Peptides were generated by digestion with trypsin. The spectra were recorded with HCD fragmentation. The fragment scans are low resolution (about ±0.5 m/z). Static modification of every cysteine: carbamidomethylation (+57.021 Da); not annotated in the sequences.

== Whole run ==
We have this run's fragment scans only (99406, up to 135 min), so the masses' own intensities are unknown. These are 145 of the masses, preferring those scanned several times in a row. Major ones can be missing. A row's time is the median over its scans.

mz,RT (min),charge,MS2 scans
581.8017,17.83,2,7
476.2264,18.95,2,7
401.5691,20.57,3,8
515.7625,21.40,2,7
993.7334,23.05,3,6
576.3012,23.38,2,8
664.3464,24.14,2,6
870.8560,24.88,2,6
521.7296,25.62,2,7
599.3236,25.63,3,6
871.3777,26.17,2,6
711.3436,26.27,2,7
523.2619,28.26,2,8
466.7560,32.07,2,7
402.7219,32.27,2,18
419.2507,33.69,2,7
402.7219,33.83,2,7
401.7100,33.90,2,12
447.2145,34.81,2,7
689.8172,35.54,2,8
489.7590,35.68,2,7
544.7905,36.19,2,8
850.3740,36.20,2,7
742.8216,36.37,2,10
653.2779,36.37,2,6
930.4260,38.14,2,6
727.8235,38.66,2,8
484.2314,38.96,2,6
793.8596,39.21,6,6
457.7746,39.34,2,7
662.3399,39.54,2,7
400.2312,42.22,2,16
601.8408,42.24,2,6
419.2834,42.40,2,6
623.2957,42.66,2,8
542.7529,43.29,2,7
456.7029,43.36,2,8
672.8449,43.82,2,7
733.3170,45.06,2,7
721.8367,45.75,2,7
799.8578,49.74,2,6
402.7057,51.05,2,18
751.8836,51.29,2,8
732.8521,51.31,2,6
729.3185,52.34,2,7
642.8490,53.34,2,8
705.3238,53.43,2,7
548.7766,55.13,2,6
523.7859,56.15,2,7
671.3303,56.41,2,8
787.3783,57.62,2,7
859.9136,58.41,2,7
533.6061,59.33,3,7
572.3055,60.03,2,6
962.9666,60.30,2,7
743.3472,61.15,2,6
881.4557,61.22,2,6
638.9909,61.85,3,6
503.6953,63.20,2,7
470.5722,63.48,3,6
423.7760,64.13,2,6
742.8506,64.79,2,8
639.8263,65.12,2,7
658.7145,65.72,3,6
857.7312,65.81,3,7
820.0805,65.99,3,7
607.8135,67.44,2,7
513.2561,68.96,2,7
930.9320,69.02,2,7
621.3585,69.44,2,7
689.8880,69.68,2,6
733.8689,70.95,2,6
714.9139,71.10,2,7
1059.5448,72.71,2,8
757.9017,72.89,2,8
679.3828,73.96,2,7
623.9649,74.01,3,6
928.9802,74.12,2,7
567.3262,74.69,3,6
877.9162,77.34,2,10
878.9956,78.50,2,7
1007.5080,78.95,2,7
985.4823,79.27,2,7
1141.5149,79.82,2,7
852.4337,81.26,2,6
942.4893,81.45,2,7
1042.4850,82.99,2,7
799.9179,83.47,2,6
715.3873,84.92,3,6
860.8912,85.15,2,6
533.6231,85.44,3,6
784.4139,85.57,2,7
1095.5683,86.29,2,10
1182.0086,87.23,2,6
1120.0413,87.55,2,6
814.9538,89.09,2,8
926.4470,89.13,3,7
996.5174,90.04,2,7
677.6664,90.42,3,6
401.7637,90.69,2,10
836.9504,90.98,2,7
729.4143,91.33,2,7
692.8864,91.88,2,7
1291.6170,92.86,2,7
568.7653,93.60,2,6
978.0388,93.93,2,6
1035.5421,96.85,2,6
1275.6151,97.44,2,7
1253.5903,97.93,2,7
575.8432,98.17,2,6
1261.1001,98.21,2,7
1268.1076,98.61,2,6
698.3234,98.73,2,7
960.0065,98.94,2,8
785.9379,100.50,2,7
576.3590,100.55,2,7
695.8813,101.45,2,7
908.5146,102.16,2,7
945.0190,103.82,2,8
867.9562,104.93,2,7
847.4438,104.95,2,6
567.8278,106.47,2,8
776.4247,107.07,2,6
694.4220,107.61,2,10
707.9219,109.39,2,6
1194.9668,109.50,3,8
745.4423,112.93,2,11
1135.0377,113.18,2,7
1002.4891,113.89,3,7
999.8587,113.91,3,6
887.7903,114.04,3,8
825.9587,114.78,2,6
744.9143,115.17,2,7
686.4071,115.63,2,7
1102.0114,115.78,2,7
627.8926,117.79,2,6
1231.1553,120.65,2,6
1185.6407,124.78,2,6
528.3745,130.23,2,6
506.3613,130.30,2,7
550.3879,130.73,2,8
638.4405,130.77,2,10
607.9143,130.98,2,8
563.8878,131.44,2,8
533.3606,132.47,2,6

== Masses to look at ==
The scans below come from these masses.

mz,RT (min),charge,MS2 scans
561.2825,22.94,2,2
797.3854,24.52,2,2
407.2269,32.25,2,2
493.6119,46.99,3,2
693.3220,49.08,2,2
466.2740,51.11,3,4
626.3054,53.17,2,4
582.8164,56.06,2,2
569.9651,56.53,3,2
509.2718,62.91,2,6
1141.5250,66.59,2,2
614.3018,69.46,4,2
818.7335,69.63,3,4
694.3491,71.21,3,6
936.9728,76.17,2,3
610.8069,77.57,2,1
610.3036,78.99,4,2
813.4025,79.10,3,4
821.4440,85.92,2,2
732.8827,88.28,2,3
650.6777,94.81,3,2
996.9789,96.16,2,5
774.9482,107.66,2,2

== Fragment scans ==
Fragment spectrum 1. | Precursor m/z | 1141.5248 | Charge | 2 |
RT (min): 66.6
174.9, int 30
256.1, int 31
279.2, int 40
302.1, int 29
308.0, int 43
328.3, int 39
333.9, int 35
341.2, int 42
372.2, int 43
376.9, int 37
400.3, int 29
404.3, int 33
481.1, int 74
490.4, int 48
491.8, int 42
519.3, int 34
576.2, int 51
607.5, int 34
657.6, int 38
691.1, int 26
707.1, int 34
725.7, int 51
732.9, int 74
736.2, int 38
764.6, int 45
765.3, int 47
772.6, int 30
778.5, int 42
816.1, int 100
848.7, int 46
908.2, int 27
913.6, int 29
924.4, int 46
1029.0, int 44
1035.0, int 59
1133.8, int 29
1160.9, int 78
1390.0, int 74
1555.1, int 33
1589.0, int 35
Interpreted peaks:
490.4,y4
764.6,b7
848.7,y8
1035.0,y20^2+
1160.9,y11
1390.0,y14
1589.0,y16
Candidates, best first:
1) VIEGFM[+15.9949]AQGGDPQSADTALSDR via the M+1 peak, probability 90%

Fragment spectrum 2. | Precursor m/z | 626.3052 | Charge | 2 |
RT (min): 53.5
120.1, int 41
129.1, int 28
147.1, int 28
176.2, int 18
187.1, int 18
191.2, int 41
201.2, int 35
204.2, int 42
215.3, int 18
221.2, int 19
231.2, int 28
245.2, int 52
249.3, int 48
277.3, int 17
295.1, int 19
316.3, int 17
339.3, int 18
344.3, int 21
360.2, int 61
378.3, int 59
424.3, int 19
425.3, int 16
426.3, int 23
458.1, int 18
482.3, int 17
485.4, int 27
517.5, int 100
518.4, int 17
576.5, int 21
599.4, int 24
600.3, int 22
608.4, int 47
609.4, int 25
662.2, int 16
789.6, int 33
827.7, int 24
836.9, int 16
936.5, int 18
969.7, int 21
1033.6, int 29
Interpreted peaks:
120.1,imm(F)
129.1,y1-H2O
147.1,y1
191.2,a2
201.2,b2-H2O
204.2,y2
316.3,b3
517.5,y10^2+
576.5,y6
789.6,y8
936.5,y9
1033.6,y10
Candidates, best first:
1) AFPM[+15.9949]VNASVDGK, probability 99%

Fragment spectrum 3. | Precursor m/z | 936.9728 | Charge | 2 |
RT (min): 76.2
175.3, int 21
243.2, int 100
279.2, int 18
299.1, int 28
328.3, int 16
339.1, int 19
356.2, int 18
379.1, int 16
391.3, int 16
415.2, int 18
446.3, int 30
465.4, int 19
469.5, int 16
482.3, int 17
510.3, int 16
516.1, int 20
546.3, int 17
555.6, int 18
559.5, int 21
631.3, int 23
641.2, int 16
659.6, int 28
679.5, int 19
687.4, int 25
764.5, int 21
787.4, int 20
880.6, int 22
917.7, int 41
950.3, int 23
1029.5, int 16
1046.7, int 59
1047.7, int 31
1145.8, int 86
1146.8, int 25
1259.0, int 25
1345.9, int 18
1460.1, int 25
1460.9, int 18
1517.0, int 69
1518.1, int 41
Interpreted peaks:
243.2,b3
328.3,a4
356.2,b4
446.3,y4
510.3,b6-NH3
559.5,y5
687.4,y6
917.7,y8
1046.7,y9
1047.7,y9 M+1
1145.8,y10
1146.8,y10 M+1
1259.0,y11
1345.9,y12
1460.1,y13
1517.0,y14
1518.1,y14 M+1
Candidates, best first:
1) GGQIGNSLVEDDQLDLAK via the M+1 peak, probability 99%

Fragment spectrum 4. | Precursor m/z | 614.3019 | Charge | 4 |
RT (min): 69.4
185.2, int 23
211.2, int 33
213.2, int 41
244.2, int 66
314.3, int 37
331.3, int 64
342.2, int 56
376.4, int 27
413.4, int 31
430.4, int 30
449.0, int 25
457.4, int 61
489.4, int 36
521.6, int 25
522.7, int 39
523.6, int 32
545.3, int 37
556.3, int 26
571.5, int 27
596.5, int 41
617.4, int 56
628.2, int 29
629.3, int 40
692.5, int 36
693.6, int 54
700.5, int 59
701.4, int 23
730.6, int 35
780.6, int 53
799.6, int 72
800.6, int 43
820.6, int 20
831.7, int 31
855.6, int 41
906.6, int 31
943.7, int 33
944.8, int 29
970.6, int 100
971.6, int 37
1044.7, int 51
Interpreted peaks:
244.2,y2
314.3,a3
331.3,y3
342.2,b3
430.4,y4
457.4,b4
545.3,y5
571.5,b10^2+
629.3,b11^2+
692.5,y6
693.6,b12^2+
780.6,b7
855.6,y7
943.7,b8
970.6,y8
971.6,y8 M+1
1044.7,b9
Candidates, best first:
1) RKGDPLLYTPDEVDYM[+15.9949]DVSPK, probability 99%

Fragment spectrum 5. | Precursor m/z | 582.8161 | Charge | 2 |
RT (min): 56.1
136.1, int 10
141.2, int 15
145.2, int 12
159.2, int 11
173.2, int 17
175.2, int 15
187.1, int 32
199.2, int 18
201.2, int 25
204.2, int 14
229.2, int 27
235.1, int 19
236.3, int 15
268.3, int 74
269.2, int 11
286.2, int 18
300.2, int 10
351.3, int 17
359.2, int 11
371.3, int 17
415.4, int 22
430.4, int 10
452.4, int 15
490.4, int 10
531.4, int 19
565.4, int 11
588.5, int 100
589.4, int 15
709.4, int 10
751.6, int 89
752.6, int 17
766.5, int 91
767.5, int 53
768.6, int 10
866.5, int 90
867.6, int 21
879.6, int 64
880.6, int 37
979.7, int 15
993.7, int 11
Interpreted peaks:
145.2,a2
173.2,b2
204.2,y2
268.3,b3-H2O
286.2,b3
351.3,y3
452.4,y4
709.4,y6
766.5,y7
767.5,y7 M+1
879.6,y8
880.6,y8 M+1
Candidates, best first:
1) ATIIGEQTFGK, probability 99%

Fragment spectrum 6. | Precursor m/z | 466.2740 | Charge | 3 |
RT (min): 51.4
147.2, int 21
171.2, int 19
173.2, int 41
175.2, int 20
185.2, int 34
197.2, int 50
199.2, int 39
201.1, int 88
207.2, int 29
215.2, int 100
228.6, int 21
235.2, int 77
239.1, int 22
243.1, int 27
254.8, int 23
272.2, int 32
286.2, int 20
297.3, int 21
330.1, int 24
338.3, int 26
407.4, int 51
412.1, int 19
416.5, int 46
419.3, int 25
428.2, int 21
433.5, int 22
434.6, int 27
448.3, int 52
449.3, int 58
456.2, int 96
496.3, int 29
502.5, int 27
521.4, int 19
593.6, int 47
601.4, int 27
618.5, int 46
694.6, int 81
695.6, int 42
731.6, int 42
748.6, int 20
Interpreted peaks:
175.2,y1
215.2,a2
228.6,y4^2+
243.1,b2
297.3,y5^2+
338.3,b3-H2O
416.5,y7^2+
456.2,y4
521.4,y9^2+
593.6,y5
694.6,y6
695.6,y6 M+1
Candidates, best first:
1) ELLLPHTHPALR, probability 99%

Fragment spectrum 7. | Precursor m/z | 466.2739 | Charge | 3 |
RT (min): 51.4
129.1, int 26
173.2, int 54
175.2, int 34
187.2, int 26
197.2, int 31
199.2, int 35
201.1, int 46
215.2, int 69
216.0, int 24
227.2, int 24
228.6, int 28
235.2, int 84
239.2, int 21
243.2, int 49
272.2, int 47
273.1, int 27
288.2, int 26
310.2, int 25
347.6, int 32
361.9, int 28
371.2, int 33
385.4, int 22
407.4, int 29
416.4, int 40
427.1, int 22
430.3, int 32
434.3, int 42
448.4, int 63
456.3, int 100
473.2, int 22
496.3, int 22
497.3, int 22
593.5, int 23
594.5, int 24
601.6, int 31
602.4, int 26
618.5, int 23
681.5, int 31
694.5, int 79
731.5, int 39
The same precursor as scan 6 and at about the same time. The peaks in common include scan 6's b2, y1, y4, y5, y6 and y7^2+.
Interpreted peaks:
175.2,y1
215.2,a2
243.2,b2
288.2,y2
407.4,y7-H2O^2+
416.4,y7^2+
456.3,y4
593.5,y5
694.5,y6
Candidates, best first:
1) ELLLPHTHPALR, probability 99%

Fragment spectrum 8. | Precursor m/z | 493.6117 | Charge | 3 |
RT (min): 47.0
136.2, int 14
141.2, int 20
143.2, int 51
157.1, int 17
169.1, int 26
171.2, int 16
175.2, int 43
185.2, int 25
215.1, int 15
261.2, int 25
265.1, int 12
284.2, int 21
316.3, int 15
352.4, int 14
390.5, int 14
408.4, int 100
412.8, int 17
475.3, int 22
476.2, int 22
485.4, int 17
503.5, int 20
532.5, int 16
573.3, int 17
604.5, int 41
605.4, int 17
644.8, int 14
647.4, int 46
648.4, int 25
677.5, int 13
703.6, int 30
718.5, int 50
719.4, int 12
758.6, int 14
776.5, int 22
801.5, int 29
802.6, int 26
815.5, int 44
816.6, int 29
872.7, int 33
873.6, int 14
Interpreted peaks:
261.2,y3
352.4,y7^2+
390.5,y4
475.3,y9^2+
485.4,y5-H2O
503.5,y5
604.5,y6
605.4,y6 M+1
677.5,b6
703.6,y7
776.5,b7
Candidates, best first:
1) KKGESFVVTLEGGK, probability 98%

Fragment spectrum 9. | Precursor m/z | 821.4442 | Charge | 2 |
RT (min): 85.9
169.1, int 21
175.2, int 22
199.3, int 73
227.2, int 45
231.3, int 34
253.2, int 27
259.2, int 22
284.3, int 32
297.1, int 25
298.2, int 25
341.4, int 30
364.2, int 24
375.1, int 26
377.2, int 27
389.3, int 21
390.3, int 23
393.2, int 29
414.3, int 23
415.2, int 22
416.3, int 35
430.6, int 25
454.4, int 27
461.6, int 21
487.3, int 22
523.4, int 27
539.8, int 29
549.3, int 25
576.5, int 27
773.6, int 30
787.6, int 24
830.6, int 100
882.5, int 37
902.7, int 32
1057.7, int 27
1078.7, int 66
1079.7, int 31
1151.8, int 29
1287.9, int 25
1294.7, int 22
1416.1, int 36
Interpreted peaks:
175.2,y1
199.3,a2
227.2,b2
284.3,b3
341.4,y3-H2O
416.3,y4
773.6,y7
830.6,y8
1057.7,y10
1287.9,y12
1416.1,y14
Candidates, best first:
1) LIGATENLGELDGALR, probability 99%

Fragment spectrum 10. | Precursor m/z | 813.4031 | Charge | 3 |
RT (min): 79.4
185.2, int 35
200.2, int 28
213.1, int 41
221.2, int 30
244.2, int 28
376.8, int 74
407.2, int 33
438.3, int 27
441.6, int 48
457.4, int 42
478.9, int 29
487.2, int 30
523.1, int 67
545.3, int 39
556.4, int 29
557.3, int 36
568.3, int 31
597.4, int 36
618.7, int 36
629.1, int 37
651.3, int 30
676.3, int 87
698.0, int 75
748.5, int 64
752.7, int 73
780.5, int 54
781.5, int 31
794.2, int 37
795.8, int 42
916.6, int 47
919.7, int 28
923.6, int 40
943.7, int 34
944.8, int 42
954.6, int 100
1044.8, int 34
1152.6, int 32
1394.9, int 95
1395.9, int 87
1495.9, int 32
Against scan 4, the neutral mass is about 15.99 Da lighter. Recurring here: that scan's b4, b7, b8, b9, b11^2+, y2 and y5. Shifted by that mass: that scan's y6 to 676.3, y8 to 954.6.
Interpreted peaks:
244.2,y2
457.4,b4
523.1,b9^2+
545.3,y5
629.1,b11^2+
676.3,y6
698.0,y12^2+
748.5,y13^2+
780.5,b7
781.5,b7 M+1
943.7,b8
954.6,y8
1044.8,b9
1394.9,y12
1395.9,y12 M+1
1495.9,y13
Candidates, best first:
1) RKGDPLLYTPDEVDYMDVSPK, probability 90%

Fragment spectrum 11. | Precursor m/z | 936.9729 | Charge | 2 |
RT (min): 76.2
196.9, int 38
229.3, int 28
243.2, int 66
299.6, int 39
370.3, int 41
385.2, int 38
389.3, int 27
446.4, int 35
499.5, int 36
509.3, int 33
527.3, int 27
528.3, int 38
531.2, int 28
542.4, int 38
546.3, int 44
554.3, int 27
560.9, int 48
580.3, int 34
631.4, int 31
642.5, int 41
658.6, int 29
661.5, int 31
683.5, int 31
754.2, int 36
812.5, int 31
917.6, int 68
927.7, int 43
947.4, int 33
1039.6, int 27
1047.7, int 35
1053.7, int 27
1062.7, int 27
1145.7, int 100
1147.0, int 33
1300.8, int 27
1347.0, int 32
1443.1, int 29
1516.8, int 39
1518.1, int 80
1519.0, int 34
Interpreted peaks:
243.2,b3
446.4,y4
509.3,b6-H2O
527.3,b6
542.4,y5-NH3
917.6,y8
927.7,precursor-H2O^2+
1053.7,b11-NH3
1145.7,y10
1516.8,y14
Candidates, best first:
1) GGQIGNSLVEDDQLDLAK via the M+1 peak, probability 85%

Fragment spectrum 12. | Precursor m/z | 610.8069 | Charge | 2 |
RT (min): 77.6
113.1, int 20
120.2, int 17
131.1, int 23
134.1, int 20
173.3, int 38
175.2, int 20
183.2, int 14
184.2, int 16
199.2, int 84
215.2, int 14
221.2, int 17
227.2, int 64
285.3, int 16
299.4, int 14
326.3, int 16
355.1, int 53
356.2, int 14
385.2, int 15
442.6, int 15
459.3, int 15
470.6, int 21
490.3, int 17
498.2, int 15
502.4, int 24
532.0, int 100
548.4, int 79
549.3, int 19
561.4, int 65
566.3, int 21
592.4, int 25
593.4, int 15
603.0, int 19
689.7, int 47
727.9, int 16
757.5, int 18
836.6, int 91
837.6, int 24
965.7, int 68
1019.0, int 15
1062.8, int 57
Interpreted peaks:
120.2,imm(F)
131.1,a2
175.2,y1
385.2,b4
532.0,y8^2+
561.4,y4
689.7,y5
836.6,y6
837.6,y6 M+1
965.7,y7
1062.8,y8
Candidates, best first:
1) ASPEFQSWLR, probability 99%

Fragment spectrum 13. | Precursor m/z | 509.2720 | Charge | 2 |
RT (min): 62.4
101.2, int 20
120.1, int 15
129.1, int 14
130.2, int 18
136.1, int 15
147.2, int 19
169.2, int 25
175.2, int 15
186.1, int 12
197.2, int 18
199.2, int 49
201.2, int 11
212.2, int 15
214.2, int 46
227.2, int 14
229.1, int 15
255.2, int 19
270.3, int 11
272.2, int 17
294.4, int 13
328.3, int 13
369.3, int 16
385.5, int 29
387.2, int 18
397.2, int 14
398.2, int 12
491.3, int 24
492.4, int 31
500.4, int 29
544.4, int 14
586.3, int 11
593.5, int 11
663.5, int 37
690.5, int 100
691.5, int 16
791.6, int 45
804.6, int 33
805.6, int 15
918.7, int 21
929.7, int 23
Interpreted peaks:
120.1,imm(F)
129.1,y1-H2O
130.2,y1-NH3
147.2,y1
197.2,b2-NH3
214.2,b2
294.4,y2
328.3,b3
500.4,precursor-H2O^2+
593.5,y5
690.5,y6
691.5,y6 M+1
804.6,y7
805.6,y7 M+1
918.7,y8
Candidates, best first:
1) VNNPADLFK, probability 99%

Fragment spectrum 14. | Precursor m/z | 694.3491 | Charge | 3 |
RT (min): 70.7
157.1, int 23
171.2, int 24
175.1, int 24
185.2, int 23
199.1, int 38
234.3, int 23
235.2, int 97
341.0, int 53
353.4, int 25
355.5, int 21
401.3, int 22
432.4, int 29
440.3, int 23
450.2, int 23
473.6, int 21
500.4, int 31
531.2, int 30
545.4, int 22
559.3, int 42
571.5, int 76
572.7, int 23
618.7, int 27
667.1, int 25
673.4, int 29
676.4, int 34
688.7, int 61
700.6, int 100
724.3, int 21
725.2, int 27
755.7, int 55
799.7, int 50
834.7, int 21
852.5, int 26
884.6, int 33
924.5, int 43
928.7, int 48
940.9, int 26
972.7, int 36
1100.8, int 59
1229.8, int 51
Interpreted peaks:
157.1,y1-H2O
175.1,y1 or b3^2+
235.2,b2
401.3,y3
500.4,y4
571.5,y5
688.7,precursor-H2O^3+
700.6,y6
755.7,b13^2+
799.7,y7
852.5,b7
928.7,y8
972.7,y17^2+
1100.8,y10
1229.8,y11
Candidates, best first:
1) HPNEVM[+15.9949]KEGDEVEAVILR, probability 99%

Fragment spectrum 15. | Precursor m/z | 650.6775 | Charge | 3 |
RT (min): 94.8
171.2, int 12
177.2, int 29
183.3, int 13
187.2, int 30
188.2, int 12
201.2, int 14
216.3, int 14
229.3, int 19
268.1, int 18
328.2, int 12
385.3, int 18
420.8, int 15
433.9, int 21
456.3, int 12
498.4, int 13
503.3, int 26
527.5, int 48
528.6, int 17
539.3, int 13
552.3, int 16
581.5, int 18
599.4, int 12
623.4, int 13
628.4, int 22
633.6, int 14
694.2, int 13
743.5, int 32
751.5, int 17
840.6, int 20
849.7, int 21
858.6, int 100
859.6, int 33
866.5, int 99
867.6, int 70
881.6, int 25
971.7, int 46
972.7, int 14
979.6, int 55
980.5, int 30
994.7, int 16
Interpreted peaks:
187.2,a2
433.9,b8^2+
527.5,y5
528.6,y5 M+1
552.3,b5
623.4,b6
628.4,y6
743.5,y7
751.5,b7
840.6,y8-H2O
858.6,y8
859.6,y8 M+1
866.5,b8
867.6,b8 M+1
971.7,y9
972.7,y9 M+1
979.6,b9
980.5,b9 M+1
Candidates, best first:
1) TLAHEAQDLLDDTPAVLK, probability 99%

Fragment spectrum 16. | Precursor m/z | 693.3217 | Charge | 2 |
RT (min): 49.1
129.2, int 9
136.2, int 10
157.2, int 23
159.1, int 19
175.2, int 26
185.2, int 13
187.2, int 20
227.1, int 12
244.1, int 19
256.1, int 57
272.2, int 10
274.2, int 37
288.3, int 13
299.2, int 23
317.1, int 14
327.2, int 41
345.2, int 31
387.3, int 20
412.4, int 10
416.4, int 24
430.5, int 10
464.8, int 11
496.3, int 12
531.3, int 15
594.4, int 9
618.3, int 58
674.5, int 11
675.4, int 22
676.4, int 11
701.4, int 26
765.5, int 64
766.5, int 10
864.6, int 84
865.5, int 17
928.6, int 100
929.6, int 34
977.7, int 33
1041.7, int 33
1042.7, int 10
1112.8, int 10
Interpreted peaks:
136.2,imm(Y)
157.2,y1-H2O
159.1,a2
175.2,y1
187.2,b2
256.1,b3-H2O
274.2,b3
288.3,y2
317.1,a4
327.2,b4-H2O
345.2,b4
416.4,y3
464.8,y7^2+
531.3,y4
618.3,y5
765.5,y6
766.5,y6 M+1
928.6,y7
929.6,y7 M+1
1041.7,y8
1042.7,y8 M+1
Candidates, best first:
1) ADSALYM[+15.9949]SDQLR, probability 99%

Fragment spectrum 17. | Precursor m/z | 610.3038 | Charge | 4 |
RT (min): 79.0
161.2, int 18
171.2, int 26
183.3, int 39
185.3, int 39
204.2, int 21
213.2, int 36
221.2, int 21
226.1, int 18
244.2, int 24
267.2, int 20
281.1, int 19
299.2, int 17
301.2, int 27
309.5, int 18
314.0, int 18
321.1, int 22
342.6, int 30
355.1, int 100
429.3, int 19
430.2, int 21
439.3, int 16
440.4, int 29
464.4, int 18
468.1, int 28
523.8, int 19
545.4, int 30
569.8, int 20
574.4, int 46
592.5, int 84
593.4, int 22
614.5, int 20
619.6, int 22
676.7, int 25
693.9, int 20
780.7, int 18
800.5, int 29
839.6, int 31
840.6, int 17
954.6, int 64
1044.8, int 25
Same neutral mass as scan 10, at another charge and at about the same time. Shared peaks include that scan's b7, b9, y2, y5, y6 and y8.
Interpreted peaks:
244.2,y2
267.2,b2-H2O
342.6,b3
430.2,y4
439.3,b4-H2O
440.4,b4-NH3
545.4,y5
676.7,y6
780.7,b7
800.5,b14^2+
839.6,y7
840.6,y7 M+1
954.6,y8
1044.8,b9
Candidates, best first:
1) RKGDPLLYTPDEVDYMDVSPK, probability 99%

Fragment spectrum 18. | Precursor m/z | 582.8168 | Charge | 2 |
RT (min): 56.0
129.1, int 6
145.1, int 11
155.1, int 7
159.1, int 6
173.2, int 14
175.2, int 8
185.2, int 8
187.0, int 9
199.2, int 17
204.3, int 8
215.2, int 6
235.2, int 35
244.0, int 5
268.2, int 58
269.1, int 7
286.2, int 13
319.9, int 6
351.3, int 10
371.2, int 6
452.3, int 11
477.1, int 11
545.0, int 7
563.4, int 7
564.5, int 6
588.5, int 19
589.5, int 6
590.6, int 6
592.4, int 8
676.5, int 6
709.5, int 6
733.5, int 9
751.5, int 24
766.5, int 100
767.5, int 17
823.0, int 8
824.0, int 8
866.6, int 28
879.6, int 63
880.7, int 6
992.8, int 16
Same precursor as scan 5 and at about the same time. Recurring here: scan 5's b2, b3, y2, y3, y4, y6, y7 and y8.
Interpreted peaks:
129.1,y1-H2O
145.1,a2
155.1,b2-H2O
173.2,b2
204.3,y2
268.2,b3-H2O
286.2,b3
351.3,y3
371.2,a4
452.3,y4
563.4,y5-NH3
709.5,y6
766.5,y7
767.5,y7 M+1
879.6,y8
880.7,y8 M+1
992.8,y9
Candidates, best first:
1) ATIIGEQTFGK, probability 99%

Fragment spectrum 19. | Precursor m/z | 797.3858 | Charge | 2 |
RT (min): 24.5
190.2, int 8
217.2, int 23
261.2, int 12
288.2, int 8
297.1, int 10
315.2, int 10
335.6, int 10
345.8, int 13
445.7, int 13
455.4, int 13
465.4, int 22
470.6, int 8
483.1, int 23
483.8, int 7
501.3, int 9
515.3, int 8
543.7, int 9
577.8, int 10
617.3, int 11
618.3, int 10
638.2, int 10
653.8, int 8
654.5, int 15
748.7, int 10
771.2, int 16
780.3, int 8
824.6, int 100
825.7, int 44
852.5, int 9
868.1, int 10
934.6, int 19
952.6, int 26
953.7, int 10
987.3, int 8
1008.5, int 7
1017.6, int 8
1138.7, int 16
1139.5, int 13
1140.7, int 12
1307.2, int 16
Interpreted peaks: no ion series assigned
Candidates, best first: no reliable match

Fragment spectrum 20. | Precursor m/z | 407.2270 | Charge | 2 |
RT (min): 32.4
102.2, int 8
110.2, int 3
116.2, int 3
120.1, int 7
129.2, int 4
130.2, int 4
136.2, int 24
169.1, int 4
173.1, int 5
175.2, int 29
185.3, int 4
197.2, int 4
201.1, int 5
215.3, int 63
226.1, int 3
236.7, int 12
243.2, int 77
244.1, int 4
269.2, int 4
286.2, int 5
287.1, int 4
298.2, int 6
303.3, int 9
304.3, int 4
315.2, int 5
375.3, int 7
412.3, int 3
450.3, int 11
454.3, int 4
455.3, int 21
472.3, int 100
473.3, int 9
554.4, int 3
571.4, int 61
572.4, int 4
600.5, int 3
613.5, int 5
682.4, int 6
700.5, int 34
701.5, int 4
Interpreted peaks:
175.2,y1
215.3,a2
236.7,y4^2+
243.2,b2
375.3,y3
454.3,y4-H2O
455.3,y4-NH3
472.3,y4
473.3,y4 M+1
554.4,y5-NH3
571.4,y5
572.4,y5 M+1
682.4,y6-H2O
700.5,y6
701.5,y6 M+1
Candidates, best first:
1) IEVPAER, probability 99%

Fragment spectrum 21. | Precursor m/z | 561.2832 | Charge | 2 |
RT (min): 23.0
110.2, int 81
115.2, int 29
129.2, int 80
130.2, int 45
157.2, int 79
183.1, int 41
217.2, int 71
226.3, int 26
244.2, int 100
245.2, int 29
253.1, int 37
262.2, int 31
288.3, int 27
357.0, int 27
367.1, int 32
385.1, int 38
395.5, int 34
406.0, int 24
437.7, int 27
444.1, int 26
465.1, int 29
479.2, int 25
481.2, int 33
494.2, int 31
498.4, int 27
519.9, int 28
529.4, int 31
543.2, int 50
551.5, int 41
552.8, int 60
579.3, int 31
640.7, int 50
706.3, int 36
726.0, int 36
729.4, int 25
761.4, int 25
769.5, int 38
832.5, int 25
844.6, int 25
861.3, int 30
Interpreted peaks:
129.2,y1-H2O
226.3,y2-H2O
244.2,y2
253.1,b2
706.3,b6
861.3,b8-NH3
Candidates, best first:
1) HDLENPTAPK, probability 40%

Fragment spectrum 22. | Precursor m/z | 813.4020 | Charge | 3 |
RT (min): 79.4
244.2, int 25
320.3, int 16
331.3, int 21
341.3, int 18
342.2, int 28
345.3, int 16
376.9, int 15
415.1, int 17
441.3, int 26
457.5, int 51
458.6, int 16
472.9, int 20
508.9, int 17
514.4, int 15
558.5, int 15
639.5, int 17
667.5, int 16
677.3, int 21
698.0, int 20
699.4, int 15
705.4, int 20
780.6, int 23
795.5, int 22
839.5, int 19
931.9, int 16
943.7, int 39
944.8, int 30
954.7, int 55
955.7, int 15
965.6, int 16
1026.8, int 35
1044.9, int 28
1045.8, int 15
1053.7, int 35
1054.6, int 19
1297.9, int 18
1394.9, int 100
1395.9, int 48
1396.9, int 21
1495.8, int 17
Same neutral mass as scan 17, in a different charge state and at about the same time. The peaks in common include scan 17's b3, b7, b9, y2, y7 and y8.
Interpreted peaks:
244.2,y2
331.3,y3
342.2,b3
457.5,b4
458.6,b4 M+1
639.5,a6
667.5,b6
698.0,y12^2+
780.6,b7
839.5,y7
943.7,b8
954.7,y8
955.7,y8 M+1
1026.8,b9-H2O
1044.9,b9
1045.8,b9 M+1
1053.7,y9
1297.9,y11
1394.9,y12
1395.9,y12 M+1
1495.8,y13
Candidates, best first:
1) RKGDPLLYTPDEVDYMDVSPK, probability 99%

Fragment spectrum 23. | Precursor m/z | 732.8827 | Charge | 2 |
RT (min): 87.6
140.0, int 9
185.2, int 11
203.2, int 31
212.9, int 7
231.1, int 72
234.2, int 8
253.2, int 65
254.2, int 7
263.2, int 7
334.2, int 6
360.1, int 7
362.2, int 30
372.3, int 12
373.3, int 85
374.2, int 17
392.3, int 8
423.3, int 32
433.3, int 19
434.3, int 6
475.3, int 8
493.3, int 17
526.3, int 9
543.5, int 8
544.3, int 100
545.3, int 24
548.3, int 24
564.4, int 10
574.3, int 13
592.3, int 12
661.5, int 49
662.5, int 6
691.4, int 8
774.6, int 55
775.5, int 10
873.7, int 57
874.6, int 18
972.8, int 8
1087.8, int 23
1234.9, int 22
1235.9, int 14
Interpreted peaks:
203.2,a2
231.1,b2
234.2,y2
360.1,b3-H2O
362.2,y4
433.3,y5
434.3,y5 M+1
475.3,b4-H2O
493.3,b4
544.3,y11^2+
548.3,y6
564.4,a5
574.3,b5-H2O
592.3,b5
661.5,y7
662.5,y7 M+1
691.4,b6
774.6,y8
775.5,y8 M+1
873.7,y9
874.6,y9 M+1
972.8,y10
1087.8,y11
1234.9,y12
1235.9,y12 M+1
Candidates, best first:
1) TEFDVVLIDAGASK, probability 99%

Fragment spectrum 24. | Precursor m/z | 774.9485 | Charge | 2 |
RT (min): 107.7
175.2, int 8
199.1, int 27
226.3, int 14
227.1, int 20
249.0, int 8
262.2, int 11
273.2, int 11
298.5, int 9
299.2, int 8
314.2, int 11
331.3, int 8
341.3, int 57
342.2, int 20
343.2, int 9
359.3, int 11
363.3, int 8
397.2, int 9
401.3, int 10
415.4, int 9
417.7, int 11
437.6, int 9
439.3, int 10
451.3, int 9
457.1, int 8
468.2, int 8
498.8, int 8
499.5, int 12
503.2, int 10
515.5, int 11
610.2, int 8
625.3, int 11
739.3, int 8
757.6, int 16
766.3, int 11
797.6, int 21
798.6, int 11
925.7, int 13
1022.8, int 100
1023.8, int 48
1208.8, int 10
Interpreted peaks:
175.2,y1
199.1,a2
227.1,b2
341.3,b3
359.3,y3
499.5,a4
766.3,precursor-H2O^2+
797.6,y7
798.6,y7 M+1
925.7,y8
1022.8,y9
1023.8,y9 M+1
1208.8,y10
Candidates, best first:
1) ILNWPQPVLEALR, probability 99%

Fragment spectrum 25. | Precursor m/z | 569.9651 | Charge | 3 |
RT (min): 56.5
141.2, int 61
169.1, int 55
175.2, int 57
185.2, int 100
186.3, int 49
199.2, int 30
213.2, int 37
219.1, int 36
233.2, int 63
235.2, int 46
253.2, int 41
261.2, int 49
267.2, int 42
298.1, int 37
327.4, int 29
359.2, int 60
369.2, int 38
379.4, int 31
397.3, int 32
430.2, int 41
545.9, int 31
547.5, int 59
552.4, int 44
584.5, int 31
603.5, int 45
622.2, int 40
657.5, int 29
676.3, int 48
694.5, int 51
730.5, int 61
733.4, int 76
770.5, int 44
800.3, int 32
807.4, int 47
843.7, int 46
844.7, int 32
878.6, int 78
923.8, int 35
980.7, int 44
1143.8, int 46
Interpreted peaks:
141.2,a2
169.1,b2
175.2,y1
359.2,y3
430.2,y4
622.2,y11^2+
657.5,y12^2+
730.5,y7
770.5,y14^2+
843.7,y8
844.7,y8 M+1
980.7,y9
1143.8,y10
Candidates, best first:
1) PAPEAVYHLNGEAAIR, probability 99%

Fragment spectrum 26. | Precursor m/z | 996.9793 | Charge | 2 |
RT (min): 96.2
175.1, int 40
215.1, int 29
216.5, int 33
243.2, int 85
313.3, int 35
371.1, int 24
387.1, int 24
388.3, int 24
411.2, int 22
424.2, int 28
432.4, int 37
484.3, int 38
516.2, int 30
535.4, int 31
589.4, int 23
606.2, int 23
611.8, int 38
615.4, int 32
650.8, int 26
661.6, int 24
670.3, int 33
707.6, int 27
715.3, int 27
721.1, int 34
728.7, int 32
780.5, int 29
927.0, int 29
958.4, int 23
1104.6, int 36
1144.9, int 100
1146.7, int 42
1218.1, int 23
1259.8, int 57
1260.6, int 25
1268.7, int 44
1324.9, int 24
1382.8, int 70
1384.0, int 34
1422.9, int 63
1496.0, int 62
Interpreted peaks:
175.1,y1
535.4,y5
707.6,b8-H2O
1104.6,y10
1382.8,b13-H2O
Candidates, best first:
1) VGGANVLNYFTTYGGSTDR via the M+1 peak, probability 30%
2) IGGKSNTGEGGEDPARYER, probability 15%

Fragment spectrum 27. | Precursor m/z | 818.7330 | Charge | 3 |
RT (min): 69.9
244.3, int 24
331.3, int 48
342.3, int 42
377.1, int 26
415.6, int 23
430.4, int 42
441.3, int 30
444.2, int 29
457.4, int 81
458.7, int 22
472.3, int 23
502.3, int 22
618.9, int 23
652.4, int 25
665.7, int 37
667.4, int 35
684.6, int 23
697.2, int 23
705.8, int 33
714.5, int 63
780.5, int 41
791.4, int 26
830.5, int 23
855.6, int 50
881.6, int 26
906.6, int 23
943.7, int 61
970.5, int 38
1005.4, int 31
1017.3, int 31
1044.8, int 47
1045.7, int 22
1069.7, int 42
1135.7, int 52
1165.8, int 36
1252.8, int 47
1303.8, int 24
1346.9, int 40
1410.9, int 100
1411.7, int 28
Same neutral mass as scan 4, at another charge and at about the same time. Recurring here: that scan's b7, b8, b9, y2, y3, y4, y7 and y8.
Interpreted peaks:
244.3,y2
331.3,y3
342.3,b3
430.4,y4
457.4,b4
472.3,b8^2+
667.4,b6
684.6,b12-H2O^2+
697.2,y12-H2O^2+ or y12-NH3^2+
705.8,y12^2+
780.5,b7
791.4,b14-H2O^2+
855.6,y7
943.7,b8
970.5,y8
1044.8,b9
1045.7,b9 M+1
1069.7,y9
1410.9,y12
1411.7,y12 M+1
Candidates, best first:
1) RKGDPLLYTPDEVDYM[+15.9949]DVSPK, probability 99%

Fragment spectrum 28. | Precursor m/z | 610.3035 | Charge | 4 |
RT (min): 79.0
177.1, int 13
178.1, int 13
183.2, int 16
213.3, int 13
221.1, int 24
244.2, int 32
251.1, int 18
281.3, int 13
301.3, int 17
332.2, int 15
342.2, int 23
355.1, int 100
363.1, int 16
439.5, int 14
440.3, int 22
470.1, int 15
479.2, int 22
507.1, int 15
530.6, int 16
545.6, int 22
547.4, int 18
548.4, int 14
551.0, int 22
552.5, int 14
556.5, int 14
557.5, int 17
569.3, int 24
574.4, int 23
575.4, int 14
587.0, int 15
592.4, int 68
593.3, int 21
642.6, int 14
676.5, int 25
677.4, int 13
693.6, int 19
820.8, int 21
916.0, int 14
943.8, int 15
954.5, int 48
Same neutral mass as scan 22, at another charge and at about the same time. The peaks in common include that scan's b3, b8, y2 and y8.
Interpreted peaks:
244.2,y2
342.2,b3
440.3,b4-NH3
545.6,y5
676.5,y6
677.4,y6 M+1
693.6,b12^2+
943.8,b8
954.5,y8
Candidates, best first:
1) RKGDPLLYTPDEVDYMDVSPK, probability 90%

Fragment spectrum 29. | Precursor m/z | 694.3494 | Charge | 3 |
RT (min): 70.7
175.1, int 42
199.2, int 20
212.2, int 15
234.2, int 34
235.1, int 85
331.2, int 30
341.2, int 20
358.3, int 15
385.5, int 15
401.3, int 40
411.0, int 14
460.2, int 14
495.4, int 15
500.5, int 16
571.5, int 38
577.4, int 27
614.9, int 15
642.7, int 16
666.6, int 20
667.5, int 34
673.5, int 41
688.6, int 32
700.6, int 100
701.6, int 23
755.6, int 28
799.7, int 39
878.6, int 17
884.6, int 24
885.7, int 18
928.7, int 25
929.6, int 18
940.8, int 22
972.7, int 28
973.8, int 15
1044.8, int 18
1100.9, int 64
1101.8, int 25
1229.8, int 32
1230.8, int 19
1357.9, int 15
Same precursor as scan 14 and at about the same time. The peaks in common include scan 14's y4, y5, y6, y7, y8, y10, y11 and y17^2+.
Interpreted peaks:
175.1,y1
235.1,b2
385.5,b10^3+
401.3,y3
460.2,b4-H2O
500.5,y4
571.5,y5
577.4,b5 or b10^2+
688.6,precursor-H2O^3+
700.6,y6
701.6,y6 M+1
799.7,y7
928.7,y8
929.6,y8 M+1
972.7,y17^2+
1100.9,y10
1101.8,y10 M+1
1229.8,y11
1230.8,y11 M+1
1357.9,y12
Candidates, best first:
1) HPNEVM[+15.9949]KEGDEVEAVILR, probability 99%

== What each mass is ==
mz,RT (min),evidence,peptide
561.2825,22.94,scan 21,HDLENPTAPK (only a guess)
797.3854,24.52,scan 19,no label
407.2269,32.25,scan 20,IEVPAER
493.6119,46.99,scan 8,KKGESFVVTLEGGK
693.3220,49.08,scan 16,ADSALYM[+15.9949]SDQLR
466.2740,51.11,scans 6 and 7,ELLLPHTHPALR
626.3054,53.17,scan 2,AFPM[+15.9949]VNASVDGK
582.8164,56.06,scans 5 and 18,ATIIGEQTFGK
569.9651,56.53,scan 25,PAPEAVYHLNGEAAIR
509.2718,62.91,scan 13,VNNPADLFK
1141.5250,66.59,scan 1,VIEGFM[+15.9949]AQGGDPQSADTALSDR via the M+1 peak
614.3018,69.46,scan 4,RKGDPLLYTPDEVDYM[+15.9949]DVSPK
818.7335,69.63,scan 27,RKGDPLLYTPDEVDYM[+15.9949]DVSPK
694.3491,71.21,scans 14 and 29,HPNEVM[+15.9949]KEGDEVEAVILR
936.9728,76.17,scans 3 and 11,GGQIGNSLVEDDQLDLAK via the M+1 peak
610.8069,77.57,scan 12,ASPEFQSWLR
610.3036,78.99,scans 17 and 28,RKGDPLLYTPDEVDYMDVSPK
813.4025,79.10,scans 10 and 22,RKGDPLLYTPDEVDYMDVSPK
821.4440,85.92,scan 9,LIGATENLGELDGALR
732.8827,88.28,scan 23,TEFDVVLIDAGASK
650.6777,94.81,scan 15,TLAHEAQDLLDDTPAVLK
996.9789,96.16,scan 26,VGGANVLNYFTTYGGSTDR via the M+1 peak (only a guess)
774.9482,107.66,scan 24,ILNWPQPVLEALR